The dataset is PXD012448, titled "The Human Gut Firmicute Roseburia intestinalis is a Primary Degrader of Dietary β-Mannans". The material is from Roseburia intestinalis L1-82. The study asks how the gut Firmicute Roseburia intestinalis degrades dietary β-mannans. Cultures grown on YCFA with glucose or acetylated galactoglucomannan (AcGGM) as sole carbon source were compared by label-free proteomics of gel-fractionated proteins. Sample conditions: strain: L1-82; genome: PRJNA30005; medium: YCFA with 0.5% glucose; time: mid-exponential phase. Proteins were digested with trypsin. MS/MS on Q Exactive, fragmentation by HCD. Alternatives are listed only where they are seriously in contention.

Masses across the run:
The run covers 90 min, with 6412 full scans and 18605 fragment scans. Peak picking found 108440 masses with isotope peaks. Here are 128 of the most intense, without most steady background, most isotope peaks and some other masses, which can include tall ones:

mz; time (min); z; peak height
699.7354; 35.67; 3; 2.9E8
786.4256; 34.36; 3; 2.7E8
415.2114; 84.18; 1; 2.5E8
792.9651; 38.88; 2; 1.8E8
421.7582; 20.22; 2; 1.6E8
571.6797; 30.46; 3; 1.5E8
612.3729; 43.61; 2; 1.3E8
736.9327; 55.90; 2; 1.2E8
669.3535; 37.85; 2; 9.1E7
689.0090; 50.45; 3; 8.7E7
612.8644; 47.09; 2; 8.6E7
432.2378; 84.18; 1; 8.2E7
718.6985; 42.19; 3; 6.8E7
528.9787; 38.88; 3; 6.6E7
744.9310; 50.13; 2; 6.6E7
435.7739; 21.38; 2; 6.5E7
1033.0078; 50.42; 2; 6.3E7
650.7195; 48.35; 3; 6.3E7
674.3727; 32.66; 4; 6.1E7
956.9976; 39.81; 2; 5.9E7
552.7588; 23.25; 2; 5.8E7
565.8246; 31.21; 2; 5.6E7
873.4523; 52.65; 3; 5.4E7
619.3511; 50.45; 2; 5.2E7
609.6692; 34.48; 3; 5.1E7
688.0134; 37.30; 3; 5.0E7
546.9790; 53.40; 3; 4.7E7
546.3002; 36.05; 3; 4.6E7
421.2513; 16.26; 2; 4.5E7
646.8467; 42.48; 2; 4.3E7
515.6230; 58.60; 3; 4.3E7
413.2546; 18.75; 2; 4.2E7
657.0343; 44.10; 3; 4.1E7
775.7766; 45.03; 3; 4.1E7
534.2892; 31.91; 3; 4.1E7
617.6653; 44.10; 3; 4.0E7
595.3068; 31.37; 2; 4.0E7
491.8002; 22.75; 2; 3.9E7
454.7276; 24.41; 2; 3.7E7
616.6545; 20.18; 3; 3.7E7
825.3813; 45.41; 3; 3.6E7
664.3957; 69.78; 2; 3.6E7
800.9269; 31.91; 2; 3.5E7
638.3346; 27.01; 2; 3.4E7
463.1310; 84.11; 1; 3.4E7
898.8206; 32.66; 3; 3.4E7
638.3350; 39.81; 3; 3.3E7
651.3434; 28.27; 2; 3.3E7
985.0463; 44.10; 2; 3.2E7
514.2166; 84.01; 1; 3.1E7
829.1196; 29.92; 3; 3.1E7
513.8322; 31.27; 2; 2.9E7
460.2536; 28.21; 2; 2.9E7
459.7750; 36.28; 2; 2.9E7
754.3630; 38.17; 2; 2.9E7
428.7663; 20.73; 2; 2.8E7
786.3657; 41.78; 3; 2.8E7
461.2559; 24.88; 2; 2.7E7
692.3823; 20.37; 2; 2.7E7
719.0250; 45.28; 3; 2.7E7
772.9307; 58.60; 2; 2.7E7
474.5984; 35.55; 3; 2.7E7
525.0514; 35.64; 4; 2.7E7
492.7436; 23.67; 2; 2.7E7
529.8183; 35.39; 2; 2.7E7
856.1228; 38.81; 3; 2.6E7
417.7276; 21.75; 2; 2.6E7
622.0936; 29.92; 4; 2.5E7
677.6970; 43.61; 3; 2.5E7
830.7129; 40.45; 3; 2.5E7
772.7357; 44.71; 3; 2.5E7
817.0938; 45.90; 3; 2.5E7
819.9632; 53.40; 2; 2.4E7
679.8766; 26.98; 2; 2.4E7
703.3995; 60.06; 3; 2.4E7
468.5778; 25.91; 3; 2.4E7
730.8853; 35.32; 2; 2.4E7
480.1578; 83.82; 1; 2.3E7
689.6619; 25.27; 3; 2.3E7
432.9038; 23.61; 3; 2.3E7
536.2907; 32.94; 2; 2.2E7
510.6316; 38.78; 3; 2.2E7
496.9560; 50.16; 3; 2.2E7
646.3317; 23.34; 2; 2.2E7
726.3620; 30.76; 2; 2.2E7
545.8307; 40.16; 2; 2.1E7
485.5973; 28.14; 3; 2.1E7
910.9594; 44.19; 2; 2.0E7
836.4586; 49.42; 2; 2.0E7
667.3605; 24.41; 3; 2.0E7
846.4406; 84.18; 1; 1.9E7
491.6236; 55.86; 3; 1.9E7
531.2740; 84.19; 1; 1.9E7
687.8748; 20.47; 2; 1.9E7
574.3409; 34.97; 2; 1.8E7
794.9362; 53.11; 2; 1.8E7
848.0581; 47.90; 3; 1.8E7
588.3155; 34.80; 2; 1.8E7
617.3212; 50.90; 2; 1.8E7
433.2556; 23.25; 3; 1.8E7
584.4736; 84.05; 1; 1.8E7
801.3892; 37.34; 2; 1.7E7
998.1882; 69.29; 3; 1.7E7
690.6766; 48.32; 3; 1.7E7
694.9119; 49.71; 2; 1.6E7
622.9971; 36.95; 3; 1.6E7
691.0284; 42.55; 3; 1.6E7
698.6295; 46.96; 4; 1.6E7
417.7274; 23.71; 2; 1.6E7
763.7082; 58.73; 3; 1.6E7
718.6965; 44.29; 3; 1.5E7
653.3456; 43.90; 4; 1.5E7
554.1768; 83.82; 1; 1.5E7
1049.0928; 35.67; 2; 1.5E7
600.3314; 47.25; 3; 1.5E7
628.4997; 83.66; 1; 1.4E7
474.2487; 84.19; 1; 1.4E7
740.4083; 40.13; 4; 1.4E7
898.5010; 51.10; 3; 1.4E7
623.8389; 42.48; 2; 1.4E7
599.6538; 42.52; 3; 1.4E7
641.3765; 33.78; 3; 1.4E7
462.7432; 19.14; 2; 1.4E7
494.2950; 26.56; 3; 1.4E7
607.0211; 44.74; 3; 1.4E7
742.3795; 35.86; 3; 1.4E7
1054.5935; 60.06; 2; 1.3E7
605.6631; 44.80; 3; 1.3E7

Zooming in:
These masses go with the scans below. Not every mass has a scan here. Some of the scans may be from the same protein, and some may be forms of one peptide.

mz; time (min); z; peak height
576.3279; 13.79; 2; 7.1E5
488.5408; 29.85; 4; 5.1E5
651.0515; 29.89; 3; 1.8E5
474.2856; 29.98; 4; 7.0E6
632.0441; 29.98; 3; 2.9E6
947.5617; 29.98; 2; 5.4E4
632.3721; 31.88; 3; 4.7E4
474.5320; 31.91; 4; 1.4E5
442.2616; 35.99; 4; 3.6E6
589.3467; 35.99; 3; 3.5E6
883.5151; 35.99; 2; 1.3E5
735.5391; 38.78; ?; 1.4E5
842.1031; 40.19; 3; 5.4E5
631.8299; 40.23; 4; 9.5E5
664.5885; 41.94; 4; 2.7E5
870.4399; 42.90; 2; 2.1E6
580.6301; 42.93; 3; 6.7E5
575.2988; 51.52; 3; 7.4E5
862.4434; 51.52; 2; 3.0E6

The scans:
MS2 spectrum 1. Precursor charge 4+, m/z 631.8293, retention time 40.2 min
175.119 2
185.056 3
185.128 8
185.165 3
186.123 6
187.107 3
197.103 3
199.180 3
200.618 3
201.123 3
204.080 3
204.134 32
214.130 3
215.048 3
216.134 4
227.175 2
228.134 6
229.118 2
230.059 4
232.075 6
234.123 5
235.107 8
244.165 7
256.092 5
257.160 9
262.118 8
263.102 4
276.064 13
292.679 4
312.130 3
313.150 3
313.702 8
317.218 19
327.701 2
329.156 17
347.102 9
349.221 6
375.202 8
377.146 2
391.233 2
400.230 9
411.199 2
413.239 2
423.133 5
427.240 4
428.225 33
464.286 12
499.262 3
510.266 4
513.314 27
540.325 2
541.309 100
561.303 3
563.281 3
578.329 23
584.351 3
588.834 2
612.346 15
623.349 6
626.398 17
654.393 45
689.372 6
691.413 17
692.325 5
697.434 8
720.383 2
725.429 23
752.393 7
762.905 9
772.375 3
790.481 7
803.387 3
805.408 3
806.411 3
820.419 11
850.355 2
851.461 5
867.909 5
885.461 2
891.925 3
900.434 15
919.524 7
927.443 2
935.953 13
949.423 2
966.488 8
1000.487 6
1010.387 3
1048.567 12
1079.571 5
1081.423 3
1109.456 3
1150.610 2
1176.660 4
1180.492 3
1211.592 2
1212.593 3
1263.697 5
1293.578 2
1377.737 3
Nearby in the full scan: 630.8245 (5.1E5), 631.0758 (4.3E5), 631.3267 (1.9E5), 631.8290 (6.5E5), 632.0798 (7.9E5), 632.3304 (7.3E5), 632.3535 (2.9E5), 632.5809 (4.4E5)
Peak identities:
m/z 204.13: y2 +GK
m/z 317.22: y3 +L
m/z 464.29: y4 +F
m/z 578.33: y5 +N
m/z 691.41: y6 +I
m/z 790.48: y7 +V
m/z 919.52: y8 +E
m/z 1048.57: y9 +E
m/z 1176.66: y10 +K
m/z 588.83: y10++
m/z 1263.70: y11 +S
m/z 1377.74: y12 +N
m/z 689.37: y12++
m/z 762.91: y13++ +F
m/z 820.42: y14++ +D
m/z 900.43: y15++ +C(cam)
m/z 935.95: y16++ +A
m/z 214.13: b2 +GR
m/z 329.16: b3 +D
m/z 428.23: b4 +V
m/z 541.31: b5 +I
m/z 654.39: b6 +I
m/z 327.70: b6++
m/z 725.43: b7 +A
m/z 885.46: b8 +C(cam)
m/z 1000.49: b9 +D
m/z 803.39: b14++
m/z 867.91: b15++ +E
m/z 186.12: y2-H2O
m/z 187.11: y2-NH3
m/z 561.30: y5-NH3
m/z 623.35: y11-H2O++
m/z 891.93: y15-NH3++
m/z 927.44: y16-NH3++
m/z 197.10: b2-NH3
m/z 312.13: b3-NH3
m/z 411.20: b4-NH3
m/z 400.23: a4
m/z 513.31: a5
m/z 626.40: a6
m/z 697.43: a7
m/z 199.18: internal-II-CO
m/z 201.12: internal-EV-CO
m/z 204.08: internal-AC(cam)-CO
m/z 216.13: internal-SK
m/z 227.18: internal-II
m/z 228.13: internal-IN
m/z 229.12: internal-EV
m/z 232.08: internal-AC(cam)
m/z 234.12: internal-FN-CO
m/z 235.11: internal-DF-CO
m/z 262.12: internal-FN
m/z 263.10: internal-DF
m/z 276.06: internal-C(cam)D
m/z 347.10: internal-AC(cam)D
m/z 375.20: internal-INF
m/z 377.15: internal-DFN
m/z 423.13: internal-C(cam)DF
Sequence: GRDVIIAC(cam)DFNSKEEVINFLGK - 0.99
Looks chimeric with: LALDVEIATYR (2+, m/z 632.35): y1 175.12, b2 185.13, b4 413.24, y4 510.27, y6 752.39, y7 851.46, y8 966.49, y9 1079.57, y10 1150.61

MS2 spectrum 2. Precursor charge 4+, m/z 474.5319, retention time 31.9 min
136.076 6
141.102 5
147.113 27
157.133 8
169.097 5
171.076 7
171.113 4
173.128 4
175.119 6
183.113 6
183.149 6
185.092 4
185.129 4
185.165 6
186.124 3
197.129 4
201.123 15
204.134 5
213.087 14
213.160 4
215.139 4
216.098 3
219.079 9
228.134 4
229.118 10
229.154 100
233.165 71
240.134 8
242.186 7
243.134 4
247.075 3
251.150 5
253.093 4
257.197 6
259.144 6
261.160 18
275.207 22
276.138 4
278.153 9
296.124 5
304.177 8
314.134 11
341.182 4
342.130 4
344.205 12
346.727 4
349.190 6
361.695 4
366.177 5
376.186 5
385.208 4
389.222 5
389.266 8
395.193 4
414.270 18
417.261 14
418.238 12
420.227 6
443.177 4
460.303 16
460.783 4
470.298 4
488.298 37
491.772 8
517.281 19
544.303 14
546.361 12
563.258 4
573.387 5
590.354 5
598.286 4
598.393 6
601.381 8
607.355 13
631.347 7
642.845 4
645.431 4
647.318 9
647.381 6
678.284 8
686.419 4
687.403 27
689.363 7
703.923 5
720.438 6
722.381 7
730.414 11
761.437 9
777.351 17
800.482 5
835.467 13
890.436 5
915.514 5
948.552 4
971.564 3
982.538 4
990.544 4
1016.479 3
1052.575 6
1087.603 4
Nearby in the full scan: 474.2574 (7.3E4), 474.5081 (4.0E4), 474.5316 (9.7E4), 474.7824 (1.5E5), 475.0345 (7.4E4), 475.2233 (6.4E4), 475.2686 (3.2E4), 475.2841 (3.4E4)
Peak identities:
m/z 147.11: y1 +K
m/z 275.21: y2 +K
m/z 590.35: y5 +N(deam)TV
m/z 687.40: y6 +P
m/z 344.21: y6++
m/z 800.48: y7 +I
m/z 915.51: y8 +D
m/z 1052.58: y9 +H
m/z 389.22: y10+++ +L
m/z 647.38: y11++ +K
m/z 703.92: y12++ +L
m/z 761.44: y13++ +D
m/z 261.16: b2 +IF
m/z 257.20: y2-H2O
m/z 233.17: a2
m/z 296.12: internal-PN(deam)T-H2O
m/z 314.13: internal-PN(deam)T
m/z 366.18: internal-LHD
m/z 376.19: internal-FLD
m/z 470.30: internal-LDLK
Sequence: IFLDLKLHDIPN(deam)TVKK - 0.95

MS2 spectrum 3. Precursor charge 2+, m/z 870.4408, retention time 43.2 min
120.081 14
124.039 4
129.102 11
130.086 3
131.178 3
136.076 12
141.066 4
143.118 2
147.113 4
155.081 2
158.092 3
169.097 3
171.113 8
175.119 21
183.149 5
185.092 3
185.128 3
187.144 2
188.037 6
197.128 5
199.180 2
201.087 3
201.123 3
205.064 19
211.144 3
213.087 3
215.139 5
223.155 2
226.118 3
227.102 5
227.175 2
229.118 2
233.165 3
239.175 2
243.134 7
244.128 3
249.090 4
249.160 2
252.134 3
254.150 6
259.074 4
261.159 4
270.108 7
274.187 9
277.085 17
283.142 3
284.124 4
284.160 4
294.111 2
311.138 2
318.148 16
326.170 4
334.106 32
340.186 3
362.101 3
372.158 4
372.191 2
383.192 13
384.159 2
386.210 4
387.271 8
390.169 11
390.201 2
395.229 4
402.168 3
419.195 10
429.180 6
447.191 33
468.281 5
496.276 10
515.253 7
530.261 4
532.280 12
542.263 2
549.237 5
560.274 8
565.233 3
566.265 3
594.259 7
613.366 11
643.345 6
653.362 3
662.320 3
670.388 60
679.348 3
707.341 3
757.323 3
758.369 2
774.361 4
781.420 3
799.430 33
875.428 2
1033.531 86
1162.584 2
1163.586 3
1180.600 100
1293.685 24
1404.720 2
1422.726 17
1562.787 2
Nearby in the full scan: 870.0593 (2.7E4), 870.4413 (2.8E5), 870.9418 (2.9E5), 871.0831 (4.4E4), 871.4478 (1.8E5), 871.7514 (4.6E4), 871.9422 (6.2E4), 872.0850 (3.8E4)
Peak identities:
m/z 175.12: y1 +R
m/z 274.19: y2 +V
m/z 387.27: y3 +I
m/z 613.37: y5 +PE
m/z 670.39: y6 +G
m/z 799.43: y7 +E
m/z 1033.53: y9 +YA
m/z 1180.60: y10 +F
m/z 1293.69: y11 +L
m/z 1422.73: y12 +E
m/z 171.11: b2 +IG
m/z 318.15: b3 +M(ox)
m/z 447.19: b4 +E
m/z 560.27: b5 +L
m/z 707.34: b6 +F
m/z 158.09: y1-NH3
m/z 653.36: y6-NH3
m/z 781.42: y7-H2O
m/z 1162.58: y10-H2O
m/z 1404.72: y12-H2O
m/z 1562.79: y14-CH4SO
m/z 254.15: b3-CH4SO
m/z 383.19: b4-CH4SO
m/z 429.18: b4-H2O
m/z 496.28: b5-CH4SO
m/z 542.26: b5-H2O
m/z 643.35: b6-CH4SO
m/z 143.12: a2
m/z 419.20: a4
m/z 532.28: a5
m/z 679.35: a6
m/z 155.08: internal-GP
m/z 201.09: internal-AE
m/z 205.06: internal-GM(ox)
m/z 215.14: internal-EL-CO
m/z 227.10: internal-PE
m/z 233.17: internal-LF-CO
m/z 243.13: internal-EL
m/z 249.09: internal-M(ox)E-CO
m/z 259.07: internal-M(ox)E-H2O
m/z 261.16: internal-LF
m/z 277.09: internal-M(ox)E
m/z 283.14: internal-FY-CO
m/z 284.12: internal-EGP
m/z 311.14: internal-FY
m/z 334.11: internal-GM(ox)E
m/z 340.19: internal-PEI
m/z 372.16: internal-M(ox)EL-H2O
m/z 372.19: internal-ELF-H2O
m/z 390.17: internal-M(ox)EL
m/z 390.20: internal-ELF
m/z 120.08: imm(F)
m/z 136.08: imm(Y)
m/z 1163.59: y10-H2O isotope
Sequence: IGM(ox)ELFYAEGPEIVR - 0.99

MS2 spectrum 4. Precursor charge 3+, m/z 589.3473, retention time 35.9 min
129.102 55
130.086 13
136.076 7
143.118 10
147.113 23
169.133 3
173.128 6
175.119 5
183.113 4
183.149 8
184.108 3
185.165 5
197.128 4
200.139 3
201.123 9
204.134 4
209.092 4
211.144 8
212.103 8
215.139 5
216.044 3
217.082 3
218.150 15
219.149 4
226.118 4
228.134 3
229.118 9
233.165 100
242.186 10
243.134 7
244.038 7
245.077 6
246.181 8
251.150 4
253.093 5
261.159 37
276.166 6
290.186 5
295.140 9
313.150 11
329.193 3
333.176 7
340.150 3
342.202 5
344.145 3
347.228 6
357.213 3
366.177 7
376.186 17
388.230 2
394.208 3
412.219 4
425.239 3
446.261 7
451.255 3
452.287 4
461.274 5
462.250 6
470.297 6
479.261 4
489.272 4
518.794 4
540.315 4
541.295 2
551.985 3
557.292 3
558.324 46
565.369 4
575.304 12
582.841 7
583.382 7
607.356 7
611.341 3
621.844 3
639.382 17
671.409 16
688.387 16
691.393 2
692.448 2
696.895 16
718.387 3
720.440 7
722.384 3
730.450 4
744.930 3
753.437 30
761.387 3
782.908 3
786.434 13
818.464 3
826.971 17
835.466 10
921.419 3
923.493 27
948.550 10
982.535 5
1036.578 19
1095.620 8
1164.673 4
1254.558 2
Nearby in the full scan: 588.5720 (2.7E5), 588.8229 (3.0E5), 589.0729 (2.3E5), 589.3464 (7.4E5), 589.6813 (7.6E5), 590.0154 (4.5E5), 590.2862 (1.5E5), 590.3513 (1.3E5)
Against scan 2, this peptide measures about 129.08 Da lighter. Shared peaks include scan 2's b2 and y1. Moved by the same mass: that scan's y5 to 461.27 (y4 here), y6 to 558.32 (y5 here), y7 to 671.41 (y6 here), y8 to 786.43 (y7 here), y9 to 923.49 (y8 here).
Peak identities:
m/z 147.11: y1 +K
m/z 246.18: y2 +V
m/z 347.23: y3 +T
m/z 461.27: y4 +N
m/z 558.32: y5 +P
m/z 671.41: y6 +I
m/z 786.43: y7 +D
m/z 923.49: y8 +H
m/z 462.25: y8++
m/z 1036.58: y9 +L
m/z 518.79: y9++
m/z 1164.67: y10 +K
m/z 582.84: y10++
m/z 639.38: y11++ +L
m/z 696.90: y12++ +D
m/z 753.44: y13++ +L
m/z 826.97: y14++ +F
m/z 261.16: b2 +IF
m/z 489.27: b4 +LD
m/z 730.45: b6 +LK
m/z 1095.62: b9 +LHD
m/z 129.10: y1-H2O
m/z 130.09: y1-NH3
m/z 540.32: y5-H2O
m/z 541.30: y5-NH3
m/z 688.39: y12-NH3++
m/z 744.93: y13-NH3++
m/z 818.46: y14-NH3++
m/z 357.21: b6-NH3++
m/z 233.17: a2
m/z 173.13: internal-TV-CO
m/z 183.11: internal-TV-H2O
m/z 183.15: internal-IP-CO
m/z 184.11: internal-PN-CO
m/z 201.12: internal-TV
m/z 211.14: internal-IP
m/z 212.10: internal-PN
m/z 229.12: internal-LD
m/z 242.19: internal-LK
m/z 251.15: internal-LH
m/z 253.09: internal-HD
m/z 295.14: internal-PNT-H2O
m/z 313.15: internal-PNT
m/z 342.20: internal-LDL
m/z 366.18: internal-LHD
m/z 376.19: internal-FLD
m/z 412.22: internal-PNTV
m/z 470.30: internal-LDLK
m/z 479.26: internal-LHDI
Sequence: IFLDLKLHDIPNTVK - 0.99

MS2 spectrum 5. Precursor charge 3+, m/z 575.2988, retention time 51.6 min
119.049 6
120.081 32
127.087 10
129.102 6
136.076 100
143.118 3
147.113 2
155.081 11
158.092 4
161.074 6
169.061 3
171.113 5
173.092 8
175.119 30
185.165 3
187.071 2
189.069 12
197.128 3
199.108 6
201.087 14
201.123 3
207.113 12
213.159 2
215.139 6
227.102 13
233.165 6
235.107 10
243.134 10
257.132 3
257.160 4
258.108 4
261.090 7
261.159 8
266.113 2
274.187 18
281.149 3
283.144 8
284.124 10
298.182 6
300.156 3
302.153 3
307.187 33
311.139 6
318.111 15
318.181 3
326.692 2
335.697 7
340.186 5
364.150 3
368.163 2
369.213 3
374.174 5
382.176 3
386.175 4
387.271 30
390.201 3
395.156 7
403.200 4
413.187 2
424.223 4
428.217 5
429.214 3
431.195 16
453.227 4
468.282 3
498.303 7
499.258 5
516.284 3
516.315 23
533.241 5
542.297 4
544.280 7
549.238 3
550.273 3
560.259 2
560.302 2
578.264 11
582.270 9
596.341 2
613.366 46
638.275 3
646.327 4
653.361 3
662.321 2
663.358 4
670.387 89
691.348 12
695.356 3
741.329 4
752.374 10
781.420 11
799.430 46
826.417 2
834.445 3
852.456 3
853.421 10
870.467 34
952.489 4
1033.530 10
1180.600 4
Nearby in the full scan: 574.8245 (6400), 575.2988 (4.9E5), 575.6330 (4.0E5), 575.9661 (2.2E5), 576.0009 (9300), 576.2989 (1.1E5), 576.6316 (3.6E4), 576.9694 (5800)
Against scan 3, the neutral mass is about 15.99 Da lighter. Recurring here: that scan's y1, y2, y3, y5, y6, y7, y9 and y10. Shifted by that mass: scan 3's b3 to 302.15, b4 to 431.20, b5 to 544.28, b6 to 691.35.
Peak identities:
m/z 175.12: y1 +R
m/z 274.19: y2 +V
m/z 387.27: y3 +I
m/z 516.32: y4 +E
m/z 613.37: y5 +P
m/z 307.19: y5++
m/z 670.39: y6 +G
m/z 335.70: y6++
m/z 799.43: y7 +E
m/z 870.47: y8 +A
m/z 1033.53: y9 +Y
m/z 1180.60: y10 +F
m/z 171.11: b2 +IG
m/z 302.15: b3 +M
m/z 431.20: b4 +E
m/z 544.28: b5 +L
m/z 691.35: b6 +F
m/z 158.09: y1-NH3
m/z 257.16: y2-NH3
m/z 498.30: y4-H2O
m/z 596.34: y5-NH3
m/z 298.18: y5-H2O++
m/z 653.36: y6-NH3
m/z 326.69: y6-H2O++
m/z 781.42: y7-H2O
m/z 852.46: y8-H2O
m/z 413.19: b4-H2O
m/z 143.12: a2
m/z 403.20: a4
m/z 516.28: a5
m/z 663.36: a6
m/z 127.09: internal-GP-CO
m/z 155.08: internal-GP
m/z 161.07: internal-GM-CO
m/z 169.06: internal-EG-H2O
m/z 173.09: internal-AE-CO
m/z 185.17: internal-IV-CO
m/z 187.07: internal-EG
m/z 189.07: internal-GM
m/z 199.11: internal-PE-CO
m/z 201.09: internal-AE
m/z 207.11: internal-YA-CO
m/z 213.16: internal-IV
m/z 215.14: internal-EL-CO
m/z 227.10: internal-PE
m/z 233.17: internal-LF-CO
m/z 235.11: internal-YA
m/z 243.13: internal-EL
m/z 258.11: internal-AEG
m/z 261.09: internal-ME
m/z 261.16: internal-LF
m/z 266.11: internal-EGP-H2O
m/z 283.14: internal-FY-CO
m/z 284.12: internal-EGP
m/z 311.14: internal-FY
m/z 318.11: internal-GME
m/z 340.19: internal-PEI
m/z 364.15: internal-YAE
m/z 374.17: internal-MEL
m/z 382.18: internal-FYA
m/z 390.20: internal-ELF
m/z 424.22: internal-LFY
m/z 120.08: imm(F)
m/z 136.08: imm(Y)
Sequence: IGMELFYAEGPEIVR - 0.99
Looks chimeric with: EDVQTTVVTGIEMFR (3+, m/z 575.63): y3 453.23, y4 582.27, y5 695.36, y6 752.37, y7 853.42, y8 952.49

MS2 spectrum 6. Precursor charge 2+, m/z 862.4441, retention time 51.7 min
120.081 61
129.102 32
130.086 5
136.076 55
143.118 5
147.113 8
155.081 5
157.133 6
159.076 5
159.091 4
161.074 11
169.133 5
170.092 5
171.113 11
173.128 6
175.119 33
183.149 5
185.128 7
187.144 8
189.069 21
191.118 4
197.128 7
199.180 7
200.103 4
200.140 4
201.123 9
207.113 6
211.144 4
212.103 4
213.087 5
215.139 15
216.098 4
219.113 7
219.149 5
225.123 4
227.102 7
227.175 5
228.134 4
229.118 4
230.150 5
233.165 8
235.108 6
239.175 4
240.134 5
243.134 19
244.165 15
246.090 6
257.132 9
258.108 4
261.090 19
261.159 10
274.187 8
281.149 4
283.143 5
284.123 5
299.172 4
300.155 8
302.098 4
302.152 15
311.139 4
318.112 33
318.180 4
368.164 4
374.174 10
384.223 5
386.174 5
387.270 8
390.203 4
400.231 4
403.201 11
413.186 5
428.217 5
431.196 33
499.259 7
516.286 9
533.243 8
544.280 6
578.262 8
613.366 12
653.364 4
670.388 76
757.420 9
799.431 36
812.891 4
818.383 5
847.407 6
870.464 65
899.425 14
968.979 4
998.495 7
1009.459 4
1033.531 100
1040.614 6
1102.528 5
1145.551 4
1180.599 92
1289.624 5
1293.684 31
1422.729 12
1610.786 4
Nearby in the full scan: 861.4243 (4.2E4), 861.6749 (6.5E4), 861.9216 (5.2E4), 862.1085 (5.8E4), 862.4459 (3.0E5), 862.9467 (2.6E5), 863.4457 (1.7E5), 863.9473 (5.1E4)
Same neutral mass as scan 5, at another charge and at about the same time. The peaks in common include that scan's y2, y3, y5, y6, y7, y8, y9 and y10.
Peak identities:
m/z 175.12: y1 +R
m/z 274.19: y2 +V
m/z 387.27: y3 +I
m/z 613.37: y5 +PE
m/z 670.39: y6 +G
m/z 799.43: y7 +E
m/z 870.46: y8 +A
m/z 1033.53: y9 +Y
m/z 1180.60: y10 +F
m/z 1293.68: y11 +L
m/z 1422.73: y12 +E
m/z 1610.79: y14 +GM
m/z 171.11: b2 +IG
m/z 302.15: b3 +M
m/z 431.20: b4 +E
m/z 544.28: b5 +L
m/z 653.36: y6-NH3
m/z 413.19: b4-H2O
m/z 143.12: a2
m/z 403.20: a4
m/z 516.29: a5
m/z 155.08: internal-GP
m/z 161.07: internal-GM-CO
m/z 189.07: internal-GM
m/z 207.11: internal-YA-CO
m/z 215.14: internal-EL-CO
m/z 225.12: internal-EL-H2O
m/z 227.10: internal-PE
m/z 233.17: internal-LF-CO
m/z 235.11: internal-YA
m/z 243.13: internal-EL
m/z 258.11: internal-AEG
m/z 261.09: internal-ME
m/z 261.16: internal-LF
m/z 283.14: internal-FY-CO
m/z 284.12: internal-EGP
m/z 311.14: internal-FY
m/z 318.11: internal-GME
m/z 374.17: internal-MEL
m/z 390.20: internal-ELF
m/z 120.08: imm(F)
m/z 136.08: imm(Y)
Sequence: IGMELFYAEGPEIVR - 0.99

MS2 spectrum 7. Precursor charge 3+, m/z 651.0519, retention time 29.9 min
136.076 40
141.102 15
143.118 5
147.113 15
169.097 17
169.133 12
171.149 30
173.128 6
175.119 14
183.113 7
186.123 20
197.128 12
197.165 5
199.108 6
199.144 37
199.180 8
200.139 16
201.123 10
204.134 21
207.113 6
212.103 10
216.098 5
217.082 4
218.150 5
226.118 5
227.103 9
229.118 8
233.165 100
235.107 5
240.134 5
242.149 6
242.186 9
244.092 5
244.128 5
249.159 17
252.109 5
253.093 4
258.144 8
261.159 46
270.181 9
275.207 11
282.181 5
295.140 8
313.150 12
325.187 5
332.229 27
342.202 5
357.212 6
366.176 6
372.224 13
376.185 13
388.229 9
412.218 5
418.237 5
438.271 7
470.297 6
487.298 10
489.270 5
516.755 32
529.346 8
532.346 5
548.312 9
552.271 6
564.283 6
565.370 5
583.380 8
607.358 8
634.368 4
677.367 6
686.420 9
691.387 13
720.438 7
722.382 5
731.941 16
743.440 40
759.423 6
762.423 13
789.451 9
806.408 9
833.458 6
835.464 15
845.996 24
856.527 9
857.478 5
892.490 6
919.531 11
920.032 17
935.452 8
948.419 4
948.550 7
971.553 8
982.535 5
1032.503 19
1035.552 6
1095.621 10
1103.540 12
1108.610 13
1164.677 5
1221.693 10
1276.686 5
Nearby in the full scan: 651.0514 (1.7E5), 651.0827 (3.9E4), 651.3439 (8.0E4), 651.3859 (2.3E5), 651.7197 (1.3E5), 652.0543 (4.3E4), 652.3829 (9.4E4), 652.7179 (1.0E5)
Relative to scan 2, the neutral mass is about 56.04 Da heavier. Recurring here: scan 2's b2. Shifted by that mass, divided by the ion's charge: that scan's y6 to 743.44, y6++ to 372.22, y7 to 856.53, y8 to 971.55, y9 to 1108.61.
Peak identities:
m/z 204.13: y1 +K(cam)
m/z 332.23: y2 +K
m/z 532.35: y4 +TV
m/z 743.44: y6 +PN
m/z 372.22: y6++
m/z 856.53: y7 +I
m/z 971.55: y8 +D
m/z 1108.61: y9 +H
m/z 1221.69: y10 +L
m/z 731.94: y12++ +LK
m/z 789.45: y13++ +D
m/z 846.00: y14++ +L
m/z 919.53: y15++ +F
m/z 261.16: b2 +IF
m/z 489.27: b4 +LD
m/z 1095.62: b9
m/z 548.31: b9++
m/z 186.12: y1-H2O
m/z 357.21: b6-NH3++
m/z 233.17: a2
m/z 295.14: internal-PNT-H2O
m/z 313.15: internal-PNT
m/z 325.19: internal-IPN
m/z 342.20: internal-LDL
m/z 366.18: internal-LHD
m/z 376.19: internal-FLD
m/z 412.22: internal-PNTV
m/z 470.30: internal-LDLK
m/z 920.03: y15++ isotope
Sequence: IFLDLKLHDIPNTVKK(cam) - 0.60; or IFLDLKLHDIPNTVK(cam)K - 0.15; or another sequence or form - 0.25

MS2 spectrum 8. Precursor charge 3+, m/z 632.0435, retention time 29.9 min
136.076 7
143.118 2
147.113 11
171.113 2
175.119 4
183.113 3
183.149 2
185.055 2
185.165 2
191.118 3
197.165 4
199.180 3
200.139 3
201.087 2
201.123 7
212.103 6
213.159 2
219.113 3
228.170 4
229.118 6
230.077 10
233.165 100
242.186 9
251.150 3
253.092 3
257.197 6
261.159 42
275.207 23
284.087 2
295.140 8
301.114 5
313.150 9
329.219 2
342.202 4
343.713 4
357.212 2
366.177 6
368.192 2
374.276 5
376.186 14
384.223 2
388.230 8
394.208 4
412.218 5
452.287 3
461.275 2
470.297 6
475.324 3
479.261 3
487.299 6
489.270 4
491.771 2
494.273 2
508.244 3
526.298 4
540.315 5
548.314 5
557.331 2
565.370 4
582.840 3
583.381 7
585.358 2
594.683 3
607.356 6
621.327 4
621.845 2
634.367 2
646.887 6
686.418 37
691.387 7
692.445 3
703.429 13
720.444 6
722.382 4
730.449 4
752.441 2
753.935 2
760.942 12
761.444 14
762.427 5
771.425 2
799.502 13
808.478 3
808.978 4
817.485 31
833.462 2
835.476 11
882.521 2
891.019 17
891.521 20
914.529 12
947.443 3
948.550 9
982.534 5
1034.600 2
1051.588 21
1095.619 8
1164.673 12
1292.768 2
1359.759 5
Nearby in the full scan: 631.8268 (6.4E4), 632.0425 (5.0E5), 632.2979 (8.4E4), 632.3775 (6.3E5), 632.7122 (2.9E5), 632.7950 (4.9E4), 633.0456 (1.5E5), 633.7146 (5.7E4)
Compared with scan 2, this peptide measures about 0.99 Da lighter. Shared peaks include that scan's b2, y1 and y2. Shifted by that mass, divided by the ion's charge: scan 2's y6 to 686.42, y6++ to 343.71, y7 to 799.50, y8 to 914.53, y9 to 1051.59.
Peak identities:
m/z 147.11: y1 +K
m/z 275.21: y2 +K
m/z 374.28: y3 +V
m/z 475.32: y4 +T
m/z 686.42: y6 +PN
m/z 343.71: y6++
m/z 799.50: y7 +I
m/z 914.53: y8 +D
m/z 1051.59: y9 +H
m/z 526.30: y9++
m/z 1164.67: y10 +L
m/z 582.84: y10++
m/z 1292.77: y11 +K
m/z 646.89: y11++
m/z 703.43: y12++ +L
m/z 817.49: y14++ +LD
m/z 891.02: y15++ +F
m/z 261.16: b2 +IF
m/z 489.27: b4 +LD
m/z 730.45: b6 +LK
m/z 1095.62: b9 +LHD
m/z 548.31: b9++
m/z 257.20: y2-H2O
m/z 808.48: y14-H2O++
m/z 808.98: y14-NH3++
m/z 357.21: b6-NH3++
m/z 233.17: a2
m/z 461.28: a4
m/z 183.11: internal-TV-H2O
m/z 201.12: internal-TV
m/z 212.10: internal-PN
m/z 228.17: internal-VK
m/z 229.12: internal-LD
m/z 242.19: internal-LK
m/z 251.15: internal-LH
m/z 253.09: internal-HD
m/z 295.14: internal-PNT-H2O
m/z 313.15: internal-PNT
m/z 329.22: internal-TVK
m/z 342.20: internal-LDL
m/z 366.18: internal-LHD
m/z 376.19: internal-FLD
m/z 412.22: internal-PNTV
m/z 470.30: internal-LDLK
m/z 479.26: internal-LHDI
m/z 494.27: internal-KLHD
m/z 540.32: internal-PNTVK
m/z 891.52: y15++ isotope
Sequence: IFLDLKLHDIPNTVKK - 0.99

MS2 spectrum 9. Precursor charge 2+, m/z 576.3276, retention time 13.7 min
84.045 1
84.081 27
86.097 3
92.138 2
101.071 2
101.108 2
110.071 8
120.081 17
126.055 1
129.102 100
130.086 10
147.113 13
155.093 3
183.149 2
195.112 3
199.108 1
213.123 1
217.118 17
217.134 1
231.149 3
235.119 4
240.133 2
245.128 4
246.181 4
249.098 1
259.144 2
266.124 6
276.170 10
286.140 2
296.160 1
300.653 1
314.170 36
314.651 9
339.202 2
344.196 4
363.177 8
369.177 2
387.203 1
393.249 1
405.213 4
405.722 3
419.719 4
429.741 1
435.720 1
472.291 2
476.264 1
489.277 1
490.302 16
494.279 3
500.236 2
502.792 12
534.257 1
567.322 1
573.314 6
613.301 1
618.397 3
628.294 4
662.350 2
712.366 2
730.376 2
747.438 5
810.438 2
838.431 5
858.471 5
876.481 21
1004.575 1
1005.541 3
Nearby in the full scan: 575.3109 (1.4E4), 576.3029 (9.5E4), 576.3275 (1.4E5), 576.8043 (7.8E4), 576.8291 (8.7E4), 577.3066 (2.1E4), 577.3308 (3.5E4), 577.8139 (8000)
Peak identities:
m/z 147.11: y1 +K
m/z 246.18: y2 +V
m/z 393.25: y3 +F
m/z 490.30: y4 +P
m/z 618.40: y5 +K
m/z 747.44: y6 +E
m/z 876.48: y7 +E
m/z 1004.58: y8 +K
m/z 502.79: y8++
m/z 276.17: b2 +FK
m/z 405.21: b3 +E
m/z 534.26: b4 +E
m/z 662.35: b5 +K
m/z 1005.54: b8 +PFV
m/z 129.10: y1-H2O
m/z 130.09: y1-NH3
m/z 472.29: y4-H2O
m/z 858.47: y7-H2O
m/z 429.74: y7-H2O++
m/z 494.28: y8-NH3++
m/z 259.14: b2-NH3
m/z 387.20: b3-H2O
m/z 567.32: precursor-H2O++
m/z 344.20: internal-PFV
m/z 84.05: imm(E-H2O)
m/z 84.08: imm(K-NH3)
m/z 101.11: imm(K)
m/z 120.08: imm(F)
Sequence: FKEEKPFVK - 0.99

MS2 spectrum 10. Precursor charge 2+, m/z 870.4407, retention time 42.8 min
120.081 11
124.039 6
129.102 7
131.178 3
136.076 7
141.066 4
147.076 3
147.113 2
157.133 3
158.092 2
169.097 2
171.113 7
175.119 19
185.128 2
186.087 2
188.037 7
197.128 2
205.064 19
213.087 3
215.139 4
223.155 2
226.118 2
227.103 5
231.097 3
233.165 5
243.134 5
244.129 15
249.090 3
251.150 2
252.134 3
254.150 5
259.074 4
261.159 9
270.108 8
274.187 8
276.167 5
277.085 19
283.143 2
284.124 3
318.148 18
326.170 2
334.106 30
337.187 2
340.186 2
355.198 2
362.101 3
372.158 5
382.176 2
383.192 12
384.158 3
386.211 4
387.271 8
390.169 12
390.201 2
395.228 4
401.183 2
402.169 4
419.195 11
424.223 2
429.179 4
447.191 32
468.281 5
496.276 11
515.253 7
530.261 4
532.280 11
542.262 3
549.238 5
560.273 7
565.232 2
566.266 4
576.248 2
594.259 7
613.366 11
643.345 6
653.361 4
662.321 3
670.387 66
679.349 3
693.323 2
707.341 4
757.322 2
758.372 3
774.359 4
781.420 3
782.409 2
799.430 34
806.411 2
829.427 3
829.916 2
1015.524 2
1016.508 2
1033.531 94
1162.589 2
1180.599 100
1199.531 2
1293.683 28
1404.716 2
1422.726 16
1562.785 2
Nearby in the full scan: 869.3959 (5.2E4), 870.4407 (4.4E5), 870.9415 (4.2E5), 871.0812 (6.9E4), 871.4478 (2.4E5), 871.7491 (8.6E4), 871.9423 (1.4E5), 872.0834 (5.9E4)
Same precursor as scan 3 and at about the same time. Recurring here: that scan's y3, y5, y6, y7, y9, y10, y11 and y12.
Peak identities:
m/z 175.12: y1 +R
m/z 274.19: y2 +V
m/z 387.27: y3 +I
m/z 613.37: y5 +PE
m/z 670.39: y6 +G
m/z 799.43: y7 +E
m/z 1033.53: y9 +YA
m/z 1180.60: y10 +F
m/z 1293.68: y11 +L
m/z 1422.73: y12 +E
m/z 171.11: b2 +IG
m/z 318.15: b3 +M(ox)
m/z 447.19: b4 +E
m/z 560.27: b5 +L
m/z 707.34: b6 +F
m/z 158.09: y1-NH3
m/z 653.36: y6-NH3
m/z 781.42: y7-H2O
m/z 782.41: y7-NH3
m/z 1015.52: y9-H2O
m/z 1016.51: y9-NH3
m/z 1162.59: y10-H2O
m/z 1404.72: y12-H2O
m/z 1562.79: y14-CH4SO
m/z 254.15: b3-CH4SO
m/z 383.19: b4-CH4SO
m/z 429.18: b4-H2O
m/z 496.28: b5-CH4SO
m/z 542.26: b5-H2O
m/z 643.35: b6-CH4SO
m/z 806.41: b7-CH4SO
m/z 419.20: a4
m/z 532.28: a5
m/z 679.35: a6
m/z 205.06: internal-GM(ox)
m/z 215.14: internal-EL-CO
m/z 227.10: internal-PE
m/z 233.17: internal-LF-CO
m/z 243.13: internal-EL
m/z 249.09: internal-M(ox)E-CO
m/z 259.07: internal-M(ox)E-H2O
m/z 261.16: internal-LF
m/z 277.09: internal-M(ox)E
m/z 284.12: internal-EGP
m/z 334.11: internal-GM(ox)E
m/z 340.19: internal-PEI
m/z 372.16: internal-M(ox)EL-H2O
m/z 382.18: internal-FYA
m/z 390.17: internal-M(ox)EL
m/z 390.20: internal-ELF
m/z 424.22: internal-LFY
m/z 120.08: imm(F)
m/z 136.08: imm(Y)
Sequence: IGM(ox)ELFYAEGPEIVR - 0.99

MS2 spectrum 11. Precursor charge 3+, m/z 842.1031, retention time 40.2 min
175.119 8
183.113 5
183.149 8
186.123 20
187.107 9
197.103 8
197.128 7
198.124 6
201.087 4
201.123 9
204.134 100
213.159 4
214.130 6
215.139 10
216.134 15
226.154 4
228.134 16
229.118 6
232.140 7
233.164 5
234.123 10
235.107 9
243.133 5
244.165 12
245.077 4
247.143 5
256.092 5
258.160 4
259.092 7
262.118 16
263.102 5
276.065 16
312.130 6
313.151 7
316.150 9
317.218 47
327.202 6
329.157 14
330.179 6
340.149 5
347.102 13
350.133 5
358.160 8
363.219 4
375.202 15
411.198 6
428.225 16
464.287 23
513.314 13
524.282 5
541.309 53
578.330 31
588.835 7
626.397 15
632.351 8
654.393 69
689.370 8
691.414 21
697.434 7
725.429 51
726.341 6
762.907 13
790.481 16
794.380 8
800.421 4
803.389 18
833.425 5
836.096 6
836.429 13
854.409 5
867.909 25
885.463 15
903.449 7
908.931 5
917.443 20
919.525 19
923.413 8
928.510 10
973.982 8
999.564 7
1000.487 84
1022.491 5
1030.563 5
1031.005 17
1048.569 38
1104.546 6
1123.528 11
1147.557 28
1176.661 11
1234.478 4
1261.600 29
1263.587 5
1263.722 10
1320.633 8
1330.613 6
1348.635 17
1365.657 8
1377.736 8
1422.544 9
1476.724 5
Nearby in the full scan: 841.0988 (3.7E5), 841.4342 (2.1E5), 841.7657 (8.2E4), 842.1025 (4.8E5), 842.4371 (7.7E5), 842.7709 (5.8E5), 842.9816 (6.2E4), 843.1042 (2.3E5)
Same neutral mass as scan 1, at another charge and at about the same time. Shared peaks include that scan's y7, y8, y9, y10, y10++, y12, y12++ and y13++.
Peak identities:
m/z 204.13: y2 +GK
m/z 317.22: y3 +L
m/z 464.29: y4 +F
m/z 578.33: y5 +N
m/z 691.41: y6 +I
m/z 790.48: y7 +V
m/z 919.53: y8 +E
m/z 1048.57: y9 +E
m/z 1176.66: y10 +K
m/z 588.84: y10++
m/z 632.35: y11++ +S
m/z 1377.74: y12 +N
m/z 689.37: y12++
m/z 762.91: y13++ +F
m/z 214.13: b2 +GR
m/z 329.16: b3 +D
m/z 428.23: b4 +V
m/z 541.31: b5 +I
m/z 654.39: b6 +I
m/z 725.43: b7 +A
m/z 363.22: b7++
m/z 885.46: b8 +C(cam)
m/z 1000.49: b9 +D
m/z 1147.56: b10 +F
m/z 1261.60: b11 +N
m/z 1348.64: b12 +S
m/z 1476.72: b13 +K
m/z 803.39: b14++ +E
m/z 867.91: b15++ +E
m/z 917.44: b16++ +V
m/z 973.98: b17++ +I
m/z 1031.01: b18++ +N
m/z 1104.55: b19++ +F
m/z 186.12: y2-H2O
m/z 187.11: y2-NH3
m/z 1030.56: y9-H2O
m/z 197.10: b2-NH3
m/z 312.13: b3-NH3
m/z 411.20: b4-NH3
m/z 524.28: b5-NH3
m/z 1330.61: b12-H2O
m/z 794.38: b14-H2O++
m/z 908.93: b16-NH3++
m/z 1022.49: b18-NH3++
m/z 513.31: a5
m/z 626.40: a6
m/z 697.43: a7
m/z 1320.63: a12
m/z 836.10: precursor-H2O+++
m/z 836.43: precursor-NH3+++
m/z 198.12: internal-SK-H2O
m/z 201.12: internal-EV-CO
m/z 213.16: internal-VI
m/z 216.13: internal-SK
m/z 228.13: internal-IN
m/z 229.12: internal-EV
m/z 234.12: internal-FN-CO
m/z 235.11: internal-DF-CO
m/z 259.09: internal-EE
m/z 262.12: internal-FN
m/z 263.10: internal-DF
m/z 276.07: internal-C(cam)D
m/z 327.20: internal-VIN
m/z 330.18: internal-NSK
m/z 340.15: internal-EEV-H2O
m/z 347.10: internal-AC(cam)D
m/z 358.16: internal-EEV
m/z 375.20: internal-INF
Sequence: GRDVIIAC(cam)DFNSKEEVINFLGK - 0.99

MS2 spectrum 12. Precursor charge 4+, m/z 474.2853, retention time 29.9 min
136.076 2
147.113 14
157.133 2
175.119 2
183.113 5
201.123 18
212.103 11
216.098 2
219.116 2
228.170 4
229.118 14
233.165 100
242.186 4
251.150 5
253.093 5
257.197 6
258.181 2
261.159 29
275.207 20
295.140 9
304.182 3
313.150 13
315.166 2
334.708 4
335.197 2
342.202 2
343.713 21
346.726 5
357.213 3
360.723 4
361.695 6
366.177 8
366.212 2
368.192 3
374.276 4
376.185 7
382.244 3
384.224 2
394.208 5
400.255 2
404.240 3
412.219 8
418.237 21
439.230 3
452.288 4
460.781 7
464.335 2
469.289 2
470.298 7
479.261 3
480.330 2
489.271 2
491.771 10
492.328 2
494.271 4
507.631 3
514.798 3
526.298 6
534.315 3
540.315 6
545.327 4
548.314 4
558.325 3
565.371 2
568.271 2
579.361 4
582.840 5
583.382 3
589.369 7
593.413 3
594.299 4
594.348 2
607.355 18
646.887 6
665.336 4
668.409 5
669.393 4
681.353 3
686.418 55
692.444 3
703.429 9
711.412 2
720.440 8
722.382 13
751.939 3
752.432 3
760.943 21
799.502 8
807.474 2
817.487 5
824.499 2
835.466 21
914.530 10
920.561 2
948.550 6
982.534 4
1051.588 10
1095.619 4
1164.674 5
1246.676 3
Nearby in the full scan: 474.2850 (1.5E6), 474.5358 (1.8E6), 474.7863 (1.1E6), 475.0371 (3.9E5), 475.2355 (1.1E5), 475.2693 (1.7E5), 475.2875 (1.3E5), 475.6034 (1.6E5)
Same neutral mass as scan 8, in a different charge state and at about the same time. Shared peaks include that scan's y8, y9, y9++, y10, y10++, y11++, y12++ and y14++.
Peak identities:
m/z 147.11: y1 +K
m/z 275.21: y2 +K
m/z 374.28: y3 +V
m/z 589.37: y5 +NT
m/z 686.42: y6 +P
m/z 343.71: y6++
m/z 799.50: y7 +I
m/z 400.26: y7++
m/z 914.53: y8 +D
m/z 1051.59: y9 +H
m/z 526.30: y9++
m/z 1164.67: y10 +L
m/z 582.84: y10++
m/z 646.89: y11++ +K
m/z 703.43: y12++ +L
m/z 469.29: y12+++
m/z 760.94: y13++ +D
m/z 507.63: y13+++
m/z 817.49: y14++ +L
m/z 545.33: y14+++
m/z 594.35: y15+++ +F
m/z 261.16: b2 +IF
m/z 489.27: b4 +LD
m/z 1095.62: b9
m/z 548.31: b9++
m/z 257.20: y2-H2O
m/z 258.18: y2-NH3
m/z 668.41: y6-H2O
m/z 669.39: y6-NH3
m/z 334.71: y6-H2O++
m/z 335.20: y6-NH3++
m/z 751.94: y13-H2O++
m/z 752.43: y13-NH3++
m/z 357.21: b6-NH3++
m/z 233.17: a2
m/z 183.11: internal-TV-H2O
m/z 201.12: internal-TV
m/z 212.10: internal-PN
m/z 216.10: internal-NT
m/z 228.17: internal-VK
m/z 229.12: internal-LD
m/z 242.19: internal-LK
m/z 251.15: internal-LH
m/z 253.09: internal-HD
m/z 295.14: internal-PNT-H2O
m/z 313.15: internal-PNT
m/z 315.17: internal-NTV
m/z 342.20: internal-LDL
m/z 366.18: internal-LHD
m/z 376.19: internal-FLD
m/z 412.22: internal-PNTV
m/z 470.30: internal-LDLK
m/z 479.26: internal-LHDI
m/z 492.33: internal-LKLH
m/z 494.27: internal-KLHD
m/z 540.32: internal-PNTVK
Sequence: IFLDLKLHDIPNTVKK - 0.99
Looks chimeric with: LRPILM(ox)LETYR (3+, m/z 474.27): y1 175.12, y3 439.23, b4 480.33, y4 568.27, b5 593.41, y5 681.35

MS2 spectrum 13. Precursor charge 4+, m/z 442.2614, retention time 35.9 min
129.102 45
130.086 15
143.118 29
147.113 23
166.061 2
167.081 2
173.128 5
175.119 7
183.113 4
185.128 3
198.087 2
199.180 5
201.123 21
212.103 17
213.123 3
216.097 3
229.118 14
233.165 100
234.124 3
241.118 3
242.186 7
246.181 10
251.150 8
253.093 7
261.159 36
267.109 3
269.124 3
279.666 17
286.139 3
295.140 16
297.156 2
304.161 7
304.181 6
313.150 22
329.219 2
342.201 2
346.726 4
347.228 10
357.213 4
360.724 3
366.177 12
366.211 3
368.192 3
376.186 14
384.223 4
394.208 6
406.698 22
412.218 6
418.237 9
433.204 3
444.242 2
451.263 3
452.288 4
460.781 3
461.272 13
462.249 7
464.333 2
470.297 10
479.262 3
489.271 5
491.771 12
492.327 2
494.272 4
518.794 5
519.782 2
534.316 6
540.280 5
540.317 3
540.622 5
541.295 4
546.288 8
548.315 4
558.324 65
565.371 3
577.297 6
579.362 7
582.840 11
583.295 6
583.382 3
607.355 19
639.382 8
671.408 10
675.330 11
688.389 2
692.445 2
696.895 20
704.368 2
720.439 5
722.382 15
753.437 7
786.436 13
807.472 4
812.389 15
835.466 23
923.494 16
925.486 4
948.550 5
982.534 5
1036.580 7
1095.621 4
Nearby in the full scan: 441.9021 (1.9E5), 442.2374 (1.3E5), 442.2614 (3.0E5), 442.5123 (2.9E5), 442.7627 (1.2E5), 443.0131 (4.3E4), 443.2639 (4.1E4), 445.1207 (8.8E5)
Same neutral mass as scan 4, at another charge and at about the same time. Shared peaks include that scan's y8, y8++, y9, y9++, y10++, y11++, y12++ and y13++.
Peak identities:
m/z 147.11: y1 +K
m/z 246.18: y2 +V
m/z 347.23: y3 +T
m/z 461.27: y4 +N
m/z 558.32: y5 +P
m/z 279.67: y5++
m/z 671.41: y6 +I
m/z 786.44: y7 +D
m/z 923.49: y8 +H
m/z 462.25: y8++
m/z 1036.58: y9 +L
m/z 518.79: y9++
m/z 582.84: y10++ +K
m/z 639.38: y11++ +L
m/z 696.90: y12++ +D
m/z 753.44: y13++ +L
m/z 261.16: b2 +IF
m/z 489.27: b4 +LD
m/z 1095.62: b9
m/z 548.32: b9++
m/z 129.10: y1-H2O
m/z 130.09: y1-NH3
m/z 329.22: y3-H2O
m/z 444.24: y4-NH3
m/z 540.32: y5-H2O
m/z 541.30: y5-NH3
m/z 688.39: y12-NH3++
m/z 357.21: b6-NH3++
m/z 233.17: a2
m/z 173.13: internal-TV-CO
m/z 183.11: internal-TV-H2O
m/z 198.09: internal-NT-H2O
m/z 201.12: internal-TV
m/z 212.10: internal-PN
m/z 216.10: internal-NT
m/z 229.12: internal-LD
m/z 242.19: internal-LK
m/z 251.15: internal-LH
m/z 253.09: internal-HD
m/z 295.14: internal-PNT-H2O
m/z 313.15: internal-PNT
m/z 342.20: internal-LDL
m/z 366.18: internal-LHD
m/z 376.19: internal-FLD
m/z 412.22: internal-PNTV
m/z 470.30: internal-LDLK
m/z 479.26: internal-LHDI
m/z 492.33: internal-LKLH
m/z 494.27: internal-KLHD
Sequence: IFLDLKLHDIPNTVK - 0.99

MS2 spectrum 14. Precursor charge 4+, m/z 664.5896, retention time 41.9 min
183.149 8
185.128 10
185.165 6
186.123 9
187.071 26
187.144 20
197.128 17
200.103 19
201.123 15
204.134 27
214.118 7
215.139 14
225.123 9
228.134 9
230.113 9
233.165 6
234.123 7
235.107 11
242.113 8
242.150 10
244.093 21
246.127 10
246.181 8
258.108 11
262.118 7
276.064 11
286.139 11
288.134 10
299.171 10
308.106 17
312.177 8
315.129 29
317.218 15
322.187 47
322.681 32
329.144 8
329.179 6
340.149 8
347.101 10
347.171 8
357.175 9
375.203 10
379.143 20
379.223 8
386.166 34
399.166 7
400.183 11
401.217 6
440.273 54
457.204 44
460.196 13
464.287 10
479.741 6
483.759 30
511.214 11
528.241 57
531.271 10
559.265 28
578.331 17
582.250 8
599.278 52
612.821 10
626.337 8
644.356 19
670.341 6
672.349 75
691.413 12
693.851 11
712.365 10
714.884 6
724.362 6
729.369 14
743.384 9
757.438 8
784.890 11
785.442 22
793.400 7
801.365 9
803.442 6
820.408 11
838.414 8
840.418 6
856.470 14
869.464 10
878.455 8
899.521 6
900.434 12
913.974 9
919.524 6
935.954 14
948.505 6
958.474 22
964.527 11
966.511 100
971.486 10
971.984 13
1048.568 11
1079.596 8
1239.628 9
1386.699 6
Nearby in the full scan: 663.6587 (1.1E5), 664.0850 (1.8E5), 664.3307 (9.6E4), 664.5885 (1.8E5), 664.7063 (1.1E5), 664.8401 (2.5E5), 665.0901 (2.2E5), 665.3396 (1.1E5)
Compared with scan 1, this peptide measures about 131.04 Da heavier. Shared peaks include scan 1's y3, y4, y5, y6, y8, y9, y15++ and y16++. Moved by the same mass: that scan's b3 to 460.20 (b4 here), b4 to 559.27 (b5 here), b5 to 672.35 (b6 here), b7 to 856.47 (b8 here).
Peak identities:
m/z 204.13: y2 +GK
m/z 317.22: y3 +L
m/z 464.29: y4 +F
m/z 578.33: y5 +N
m/z 691.41: y6 +I
m/z 919.52: y8 +EV
m/z 1048.57: y9 +E
m/z 900.43: y15++
m/z 935.95: y16++ +A
m/z 460.20: b4
m/z 559.27: b5 +V
m/z 672.35: b6 +I
m/z 856.47: b8 +IA
m/z 186.12: y2-H2O
m/z 531.27: a5
m/z 644.36: a6
Sequence: MGRDVIIAC(cam)DFNSKEEVINFLGK - 0.99

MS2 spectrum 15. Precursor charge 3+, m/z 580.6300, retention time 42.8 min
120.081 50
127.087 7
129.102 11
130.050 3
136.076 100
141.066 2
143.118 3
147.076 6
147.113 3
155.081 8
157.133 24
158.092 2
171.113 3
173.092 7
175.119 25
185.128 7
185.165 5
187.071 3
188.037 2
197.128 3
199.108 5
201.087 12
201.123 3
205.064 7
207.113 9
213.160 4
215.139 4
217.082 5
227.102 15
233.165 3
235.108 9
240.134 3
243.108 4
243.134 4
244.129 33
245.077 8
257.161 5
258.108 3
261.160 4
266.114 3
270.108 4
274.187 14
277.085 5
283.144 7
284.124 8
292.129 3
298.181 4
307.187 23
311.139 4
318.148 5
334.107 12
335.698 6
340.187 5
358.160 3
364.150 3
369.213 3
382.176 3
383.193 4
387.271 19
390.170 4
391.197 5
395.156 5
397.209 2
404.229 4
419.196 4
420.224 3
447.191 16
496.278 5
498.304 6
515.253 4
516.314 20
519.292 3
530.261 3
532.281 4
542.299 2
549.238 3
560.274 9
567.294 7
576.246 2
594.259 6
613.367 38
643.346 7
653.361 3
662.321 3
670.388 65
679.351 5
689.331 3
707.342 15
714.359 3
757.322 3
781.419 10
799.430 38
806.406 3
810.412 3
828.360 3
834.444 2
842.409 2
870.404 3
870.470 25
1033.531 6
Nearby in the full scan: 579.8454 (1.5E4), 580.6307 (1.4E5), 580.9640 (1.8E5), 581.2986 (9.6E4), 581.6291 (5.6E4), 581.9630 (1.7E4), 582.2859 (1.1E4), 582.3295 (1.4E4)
Same neutral mass as scan 3, at another charge and at about the same time. Shared peaks include scan 3's b6, y1, y2, y3, y5, y6, y7 and y9.
Peak identities:
m/z 175.12: y1 +R
m/z 274.19: y2 +V
m/z 387.27: y3 +I
m/z 516.31: y4 +E
m/z 613.37: y5 +P
m/z 307.19: y5++
m/z 670.39: y6 +G
m/z 335.70: y6++
m/z 799.43: y7 +E
m/z 870.47: y8 +A
m/z 1033.53: y9 +Y
m/z 171.11: b2 +IG
m/z 318.15: b3 +M(ox)
m/z 447.19: b4 +E
m/z 560.27: b5 +L
m/z 707.34: b6 +F
m/z 870.40: b7 +Y
m/z 158.09: y1-NH3
m/z 257.16: y2-NH3
m/z 498.30: y4-H2O
m/z 298.18: y5-H2O++
m/z 653.36: y6-NH3
m/z 781.42: y7-H2O
m/z 383.19: b4-CH4SO
m/z 496.28: b5-CH4SO
m/z 643.35: b6-CH4SO
m/z 689.33: b6-H2O
m/z 806.41: b7-CH4SO
m/z 143.12: a2
m/z 419.20: a4
m/z 532.28: a5
m/z 679.35: a6
m/z 842.41: a7
m/z 127.09: internal-GP-CO
m/z 155.08: internal-GP
m/z 173.09: internal-AE-CO
m/z 185.17: internal-IV-CO
m/z 187.07: internal-EG
m/z 199.11: internal-PE-CO
m/z 201.09: internal-AE
m/z 205.06: internal-GM(ox)
m/z 207.11: internal-YA-CO
m/z 213.16: internal-IV
m/z 215.14: internal-EL-CO
m/z 227.10: internal-PE
m/z 233.17: internal-LF-CO
m/z 235.11: internal-YA
m/z 243.13: internal-EL
m/z 258.11: internal-AEG
m/z 261.16: internal-LF
m/z 266.11: internal-EGP-H2O
m/z 277.09: internal-M(ox)E
m/z 283.14: internal-FY-CO
m/z 284.12: internal-EGP
m/z 311.14: internal-FY
m/z 334.11: internal-GM(ox)E
m/z 340.19: internal-PEI
m/z 364.15: internal-YAE
m/z 382.18: internal-FYA
m/z 390.17: internal-M(ox)EL
m/z 397.21: internal-GPEI
m/z 120.08: imm(F)
m/z 136.08: imm(Y)
Sequence: IGM(ox)ELFYAEGPEIVR - 0.99

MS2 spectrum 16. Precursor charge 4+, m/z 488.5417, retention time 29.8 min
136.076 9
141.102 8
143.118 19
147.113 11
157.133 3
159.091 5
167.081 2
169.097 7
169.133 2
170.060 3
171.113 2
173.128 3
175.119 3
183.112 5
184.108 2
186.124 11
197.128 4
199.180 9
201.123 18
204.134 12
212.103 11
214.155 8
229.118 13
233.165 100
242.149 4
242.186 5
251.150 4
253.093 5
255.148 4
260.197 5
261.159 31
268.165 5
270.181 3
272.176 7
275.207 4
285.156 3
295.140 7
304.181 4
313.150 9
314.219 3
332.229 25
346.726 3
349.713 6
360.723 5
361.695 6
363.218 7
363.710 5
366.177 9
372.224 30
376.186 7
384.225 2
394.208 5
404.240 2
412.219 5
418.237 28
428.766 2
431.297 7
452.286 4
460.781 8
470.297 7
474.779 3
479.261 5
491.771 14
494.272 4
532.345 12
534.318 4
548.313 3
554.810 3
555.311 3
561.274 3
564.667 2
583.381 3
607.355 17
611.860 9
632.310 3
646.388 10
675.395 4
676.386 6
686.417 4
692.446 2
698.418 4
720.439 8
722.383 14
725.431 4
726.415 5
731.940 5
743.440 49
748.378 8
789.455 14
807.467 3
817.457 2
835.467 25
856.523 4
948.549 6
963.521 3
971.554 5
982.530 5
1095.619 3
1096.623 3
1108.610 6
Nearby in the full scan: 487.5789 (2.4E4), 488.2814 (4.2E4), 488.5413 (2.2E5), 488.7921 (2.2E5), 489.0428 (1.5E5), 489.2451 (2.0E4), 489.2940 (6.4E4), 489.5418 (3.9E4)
Peak identities:
m/z 147.11: y1 +K
m/z 332.23: y2 +K(cam)
m/z 431.30: y3 +V
m/z 532.35: y4 +T
m/z 646.39: y5 +N
m/z 743.44: y6 +P
m/z 372.22: y6++
m/z 856.52: y7 +I
m/z 428.77: y7++
m/z 971.55: y8 +D
m/z 1108.61: y9 +H
m/z 554.81: y9++
m/z 675.40: y11++ +KL
m/z 731.94: y12++ +L
m/z 789.46: y13++ +D
m/z 261.16: b2 +IF
m/z 1095.62: b9
m/z 548.31: b9++
m/z 314.22: y2-H2O
m/z 725.43: y6-H2O
m/z 726.42: y6-NH3
m/z 363.22: y6-H2O++
m/z 363.71: y6-NH3++
m/z 233.17: a2
m/z 173.13: internal-TV-CO
m/z 183.11: internal-TV-H2O
m/z 184.11: internal-PN-CO
m/z 201.12: internal-TV
m/z 212.10: internal-PN
m/z 229.12: internal-LD
m/z 242.19: internal-LK
m/z 251.15: internal-LH
m/z 253.09: internal-HD
m/z 295.14: internal-PNT-H2O
m/z 313.15: internal-PNT
m/z 366.18: internal-LHD
m/z 376.19: internal-FLD
m/z 412.22: internal-PNTV
m/z 470.30: internal-LDLK
m/z 479.26: internal-LHDI
m/z 494.27: internal-KLHD
m/z 555.31: y9++ isotope
m/z 1096.62: b9 isotope
Sequence: IFLDLKLHDIPNTVK(cam)K - 0.50; or IFLDLKLHDIPNTVKK(cam) - 0.25; or another sequence or form - 0.25

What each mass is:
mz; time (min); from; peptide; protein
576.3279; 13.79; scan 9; FKEEKPFVK; pyrF
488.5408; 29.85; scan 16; IFLDLKLHDIPNTVK(cam)K (only a guess); pyrF, if the peptide is right
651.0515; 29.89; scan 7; IFLDLKLHDIPNTVKK(cam) (uncertain); pyrF, if the peptide is right
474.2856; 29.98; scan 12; IFLDLKLHDIPNTVKK; pyrF
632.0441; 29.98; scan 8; IFLDLKLHDIPNTVKK; pyrF
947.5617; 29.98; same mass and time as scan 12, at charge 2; IFLDLKLHDIPNTVKK; pyrF
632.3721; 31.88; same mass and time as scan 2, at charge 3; IFLDLKLHDIPN(deam)TVKK; pyrF
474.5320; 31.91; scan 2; IFLDLKLHDIPN(deam)TVKK; pyrF
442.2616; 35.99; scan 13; IFLDLKLHDIPNTVK; pyrF
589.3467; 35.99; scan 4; IFLDLKLHDIPNTVK; pyrF
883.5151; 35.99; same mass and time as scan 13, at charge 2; IFLDLKLHDIPNTVK; pyrF
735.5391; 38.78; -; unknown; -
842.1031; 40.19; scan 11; GRDVIIAC(cam)DFNSKEEVINFLGK; pyrF
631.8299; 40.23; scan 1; GRDVIIAC(cam)DFNSKEEVINFLGK; pyrF
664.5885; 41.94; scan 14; MGRDVIIAC(cam)DFNSKEEVINFLGK; pyrF
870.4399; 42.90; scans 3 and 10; IGM(ox)ELFYAEGPEIVR; pyrF
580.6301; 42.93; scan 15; IGM(ox)ELFYAEGPEIVR; pyrF
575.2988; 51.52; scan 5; IGMELFYAEGPEIVR; pyrF
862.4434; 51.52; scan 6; IGMELFYAEGPEIVR; pyrF

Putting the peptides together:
- Scans 1, 2, 3, 4, 5, 6, 8, 9, 10, 11, 12, 13, 14 and 15: 6 peptides of Orotidine 5'-phosphate decarboxylase (pyrF, C7GD17). These scans cover residues 1-47 and 56-71 of its 232 residues. Scans 7 and 16 may belong here too.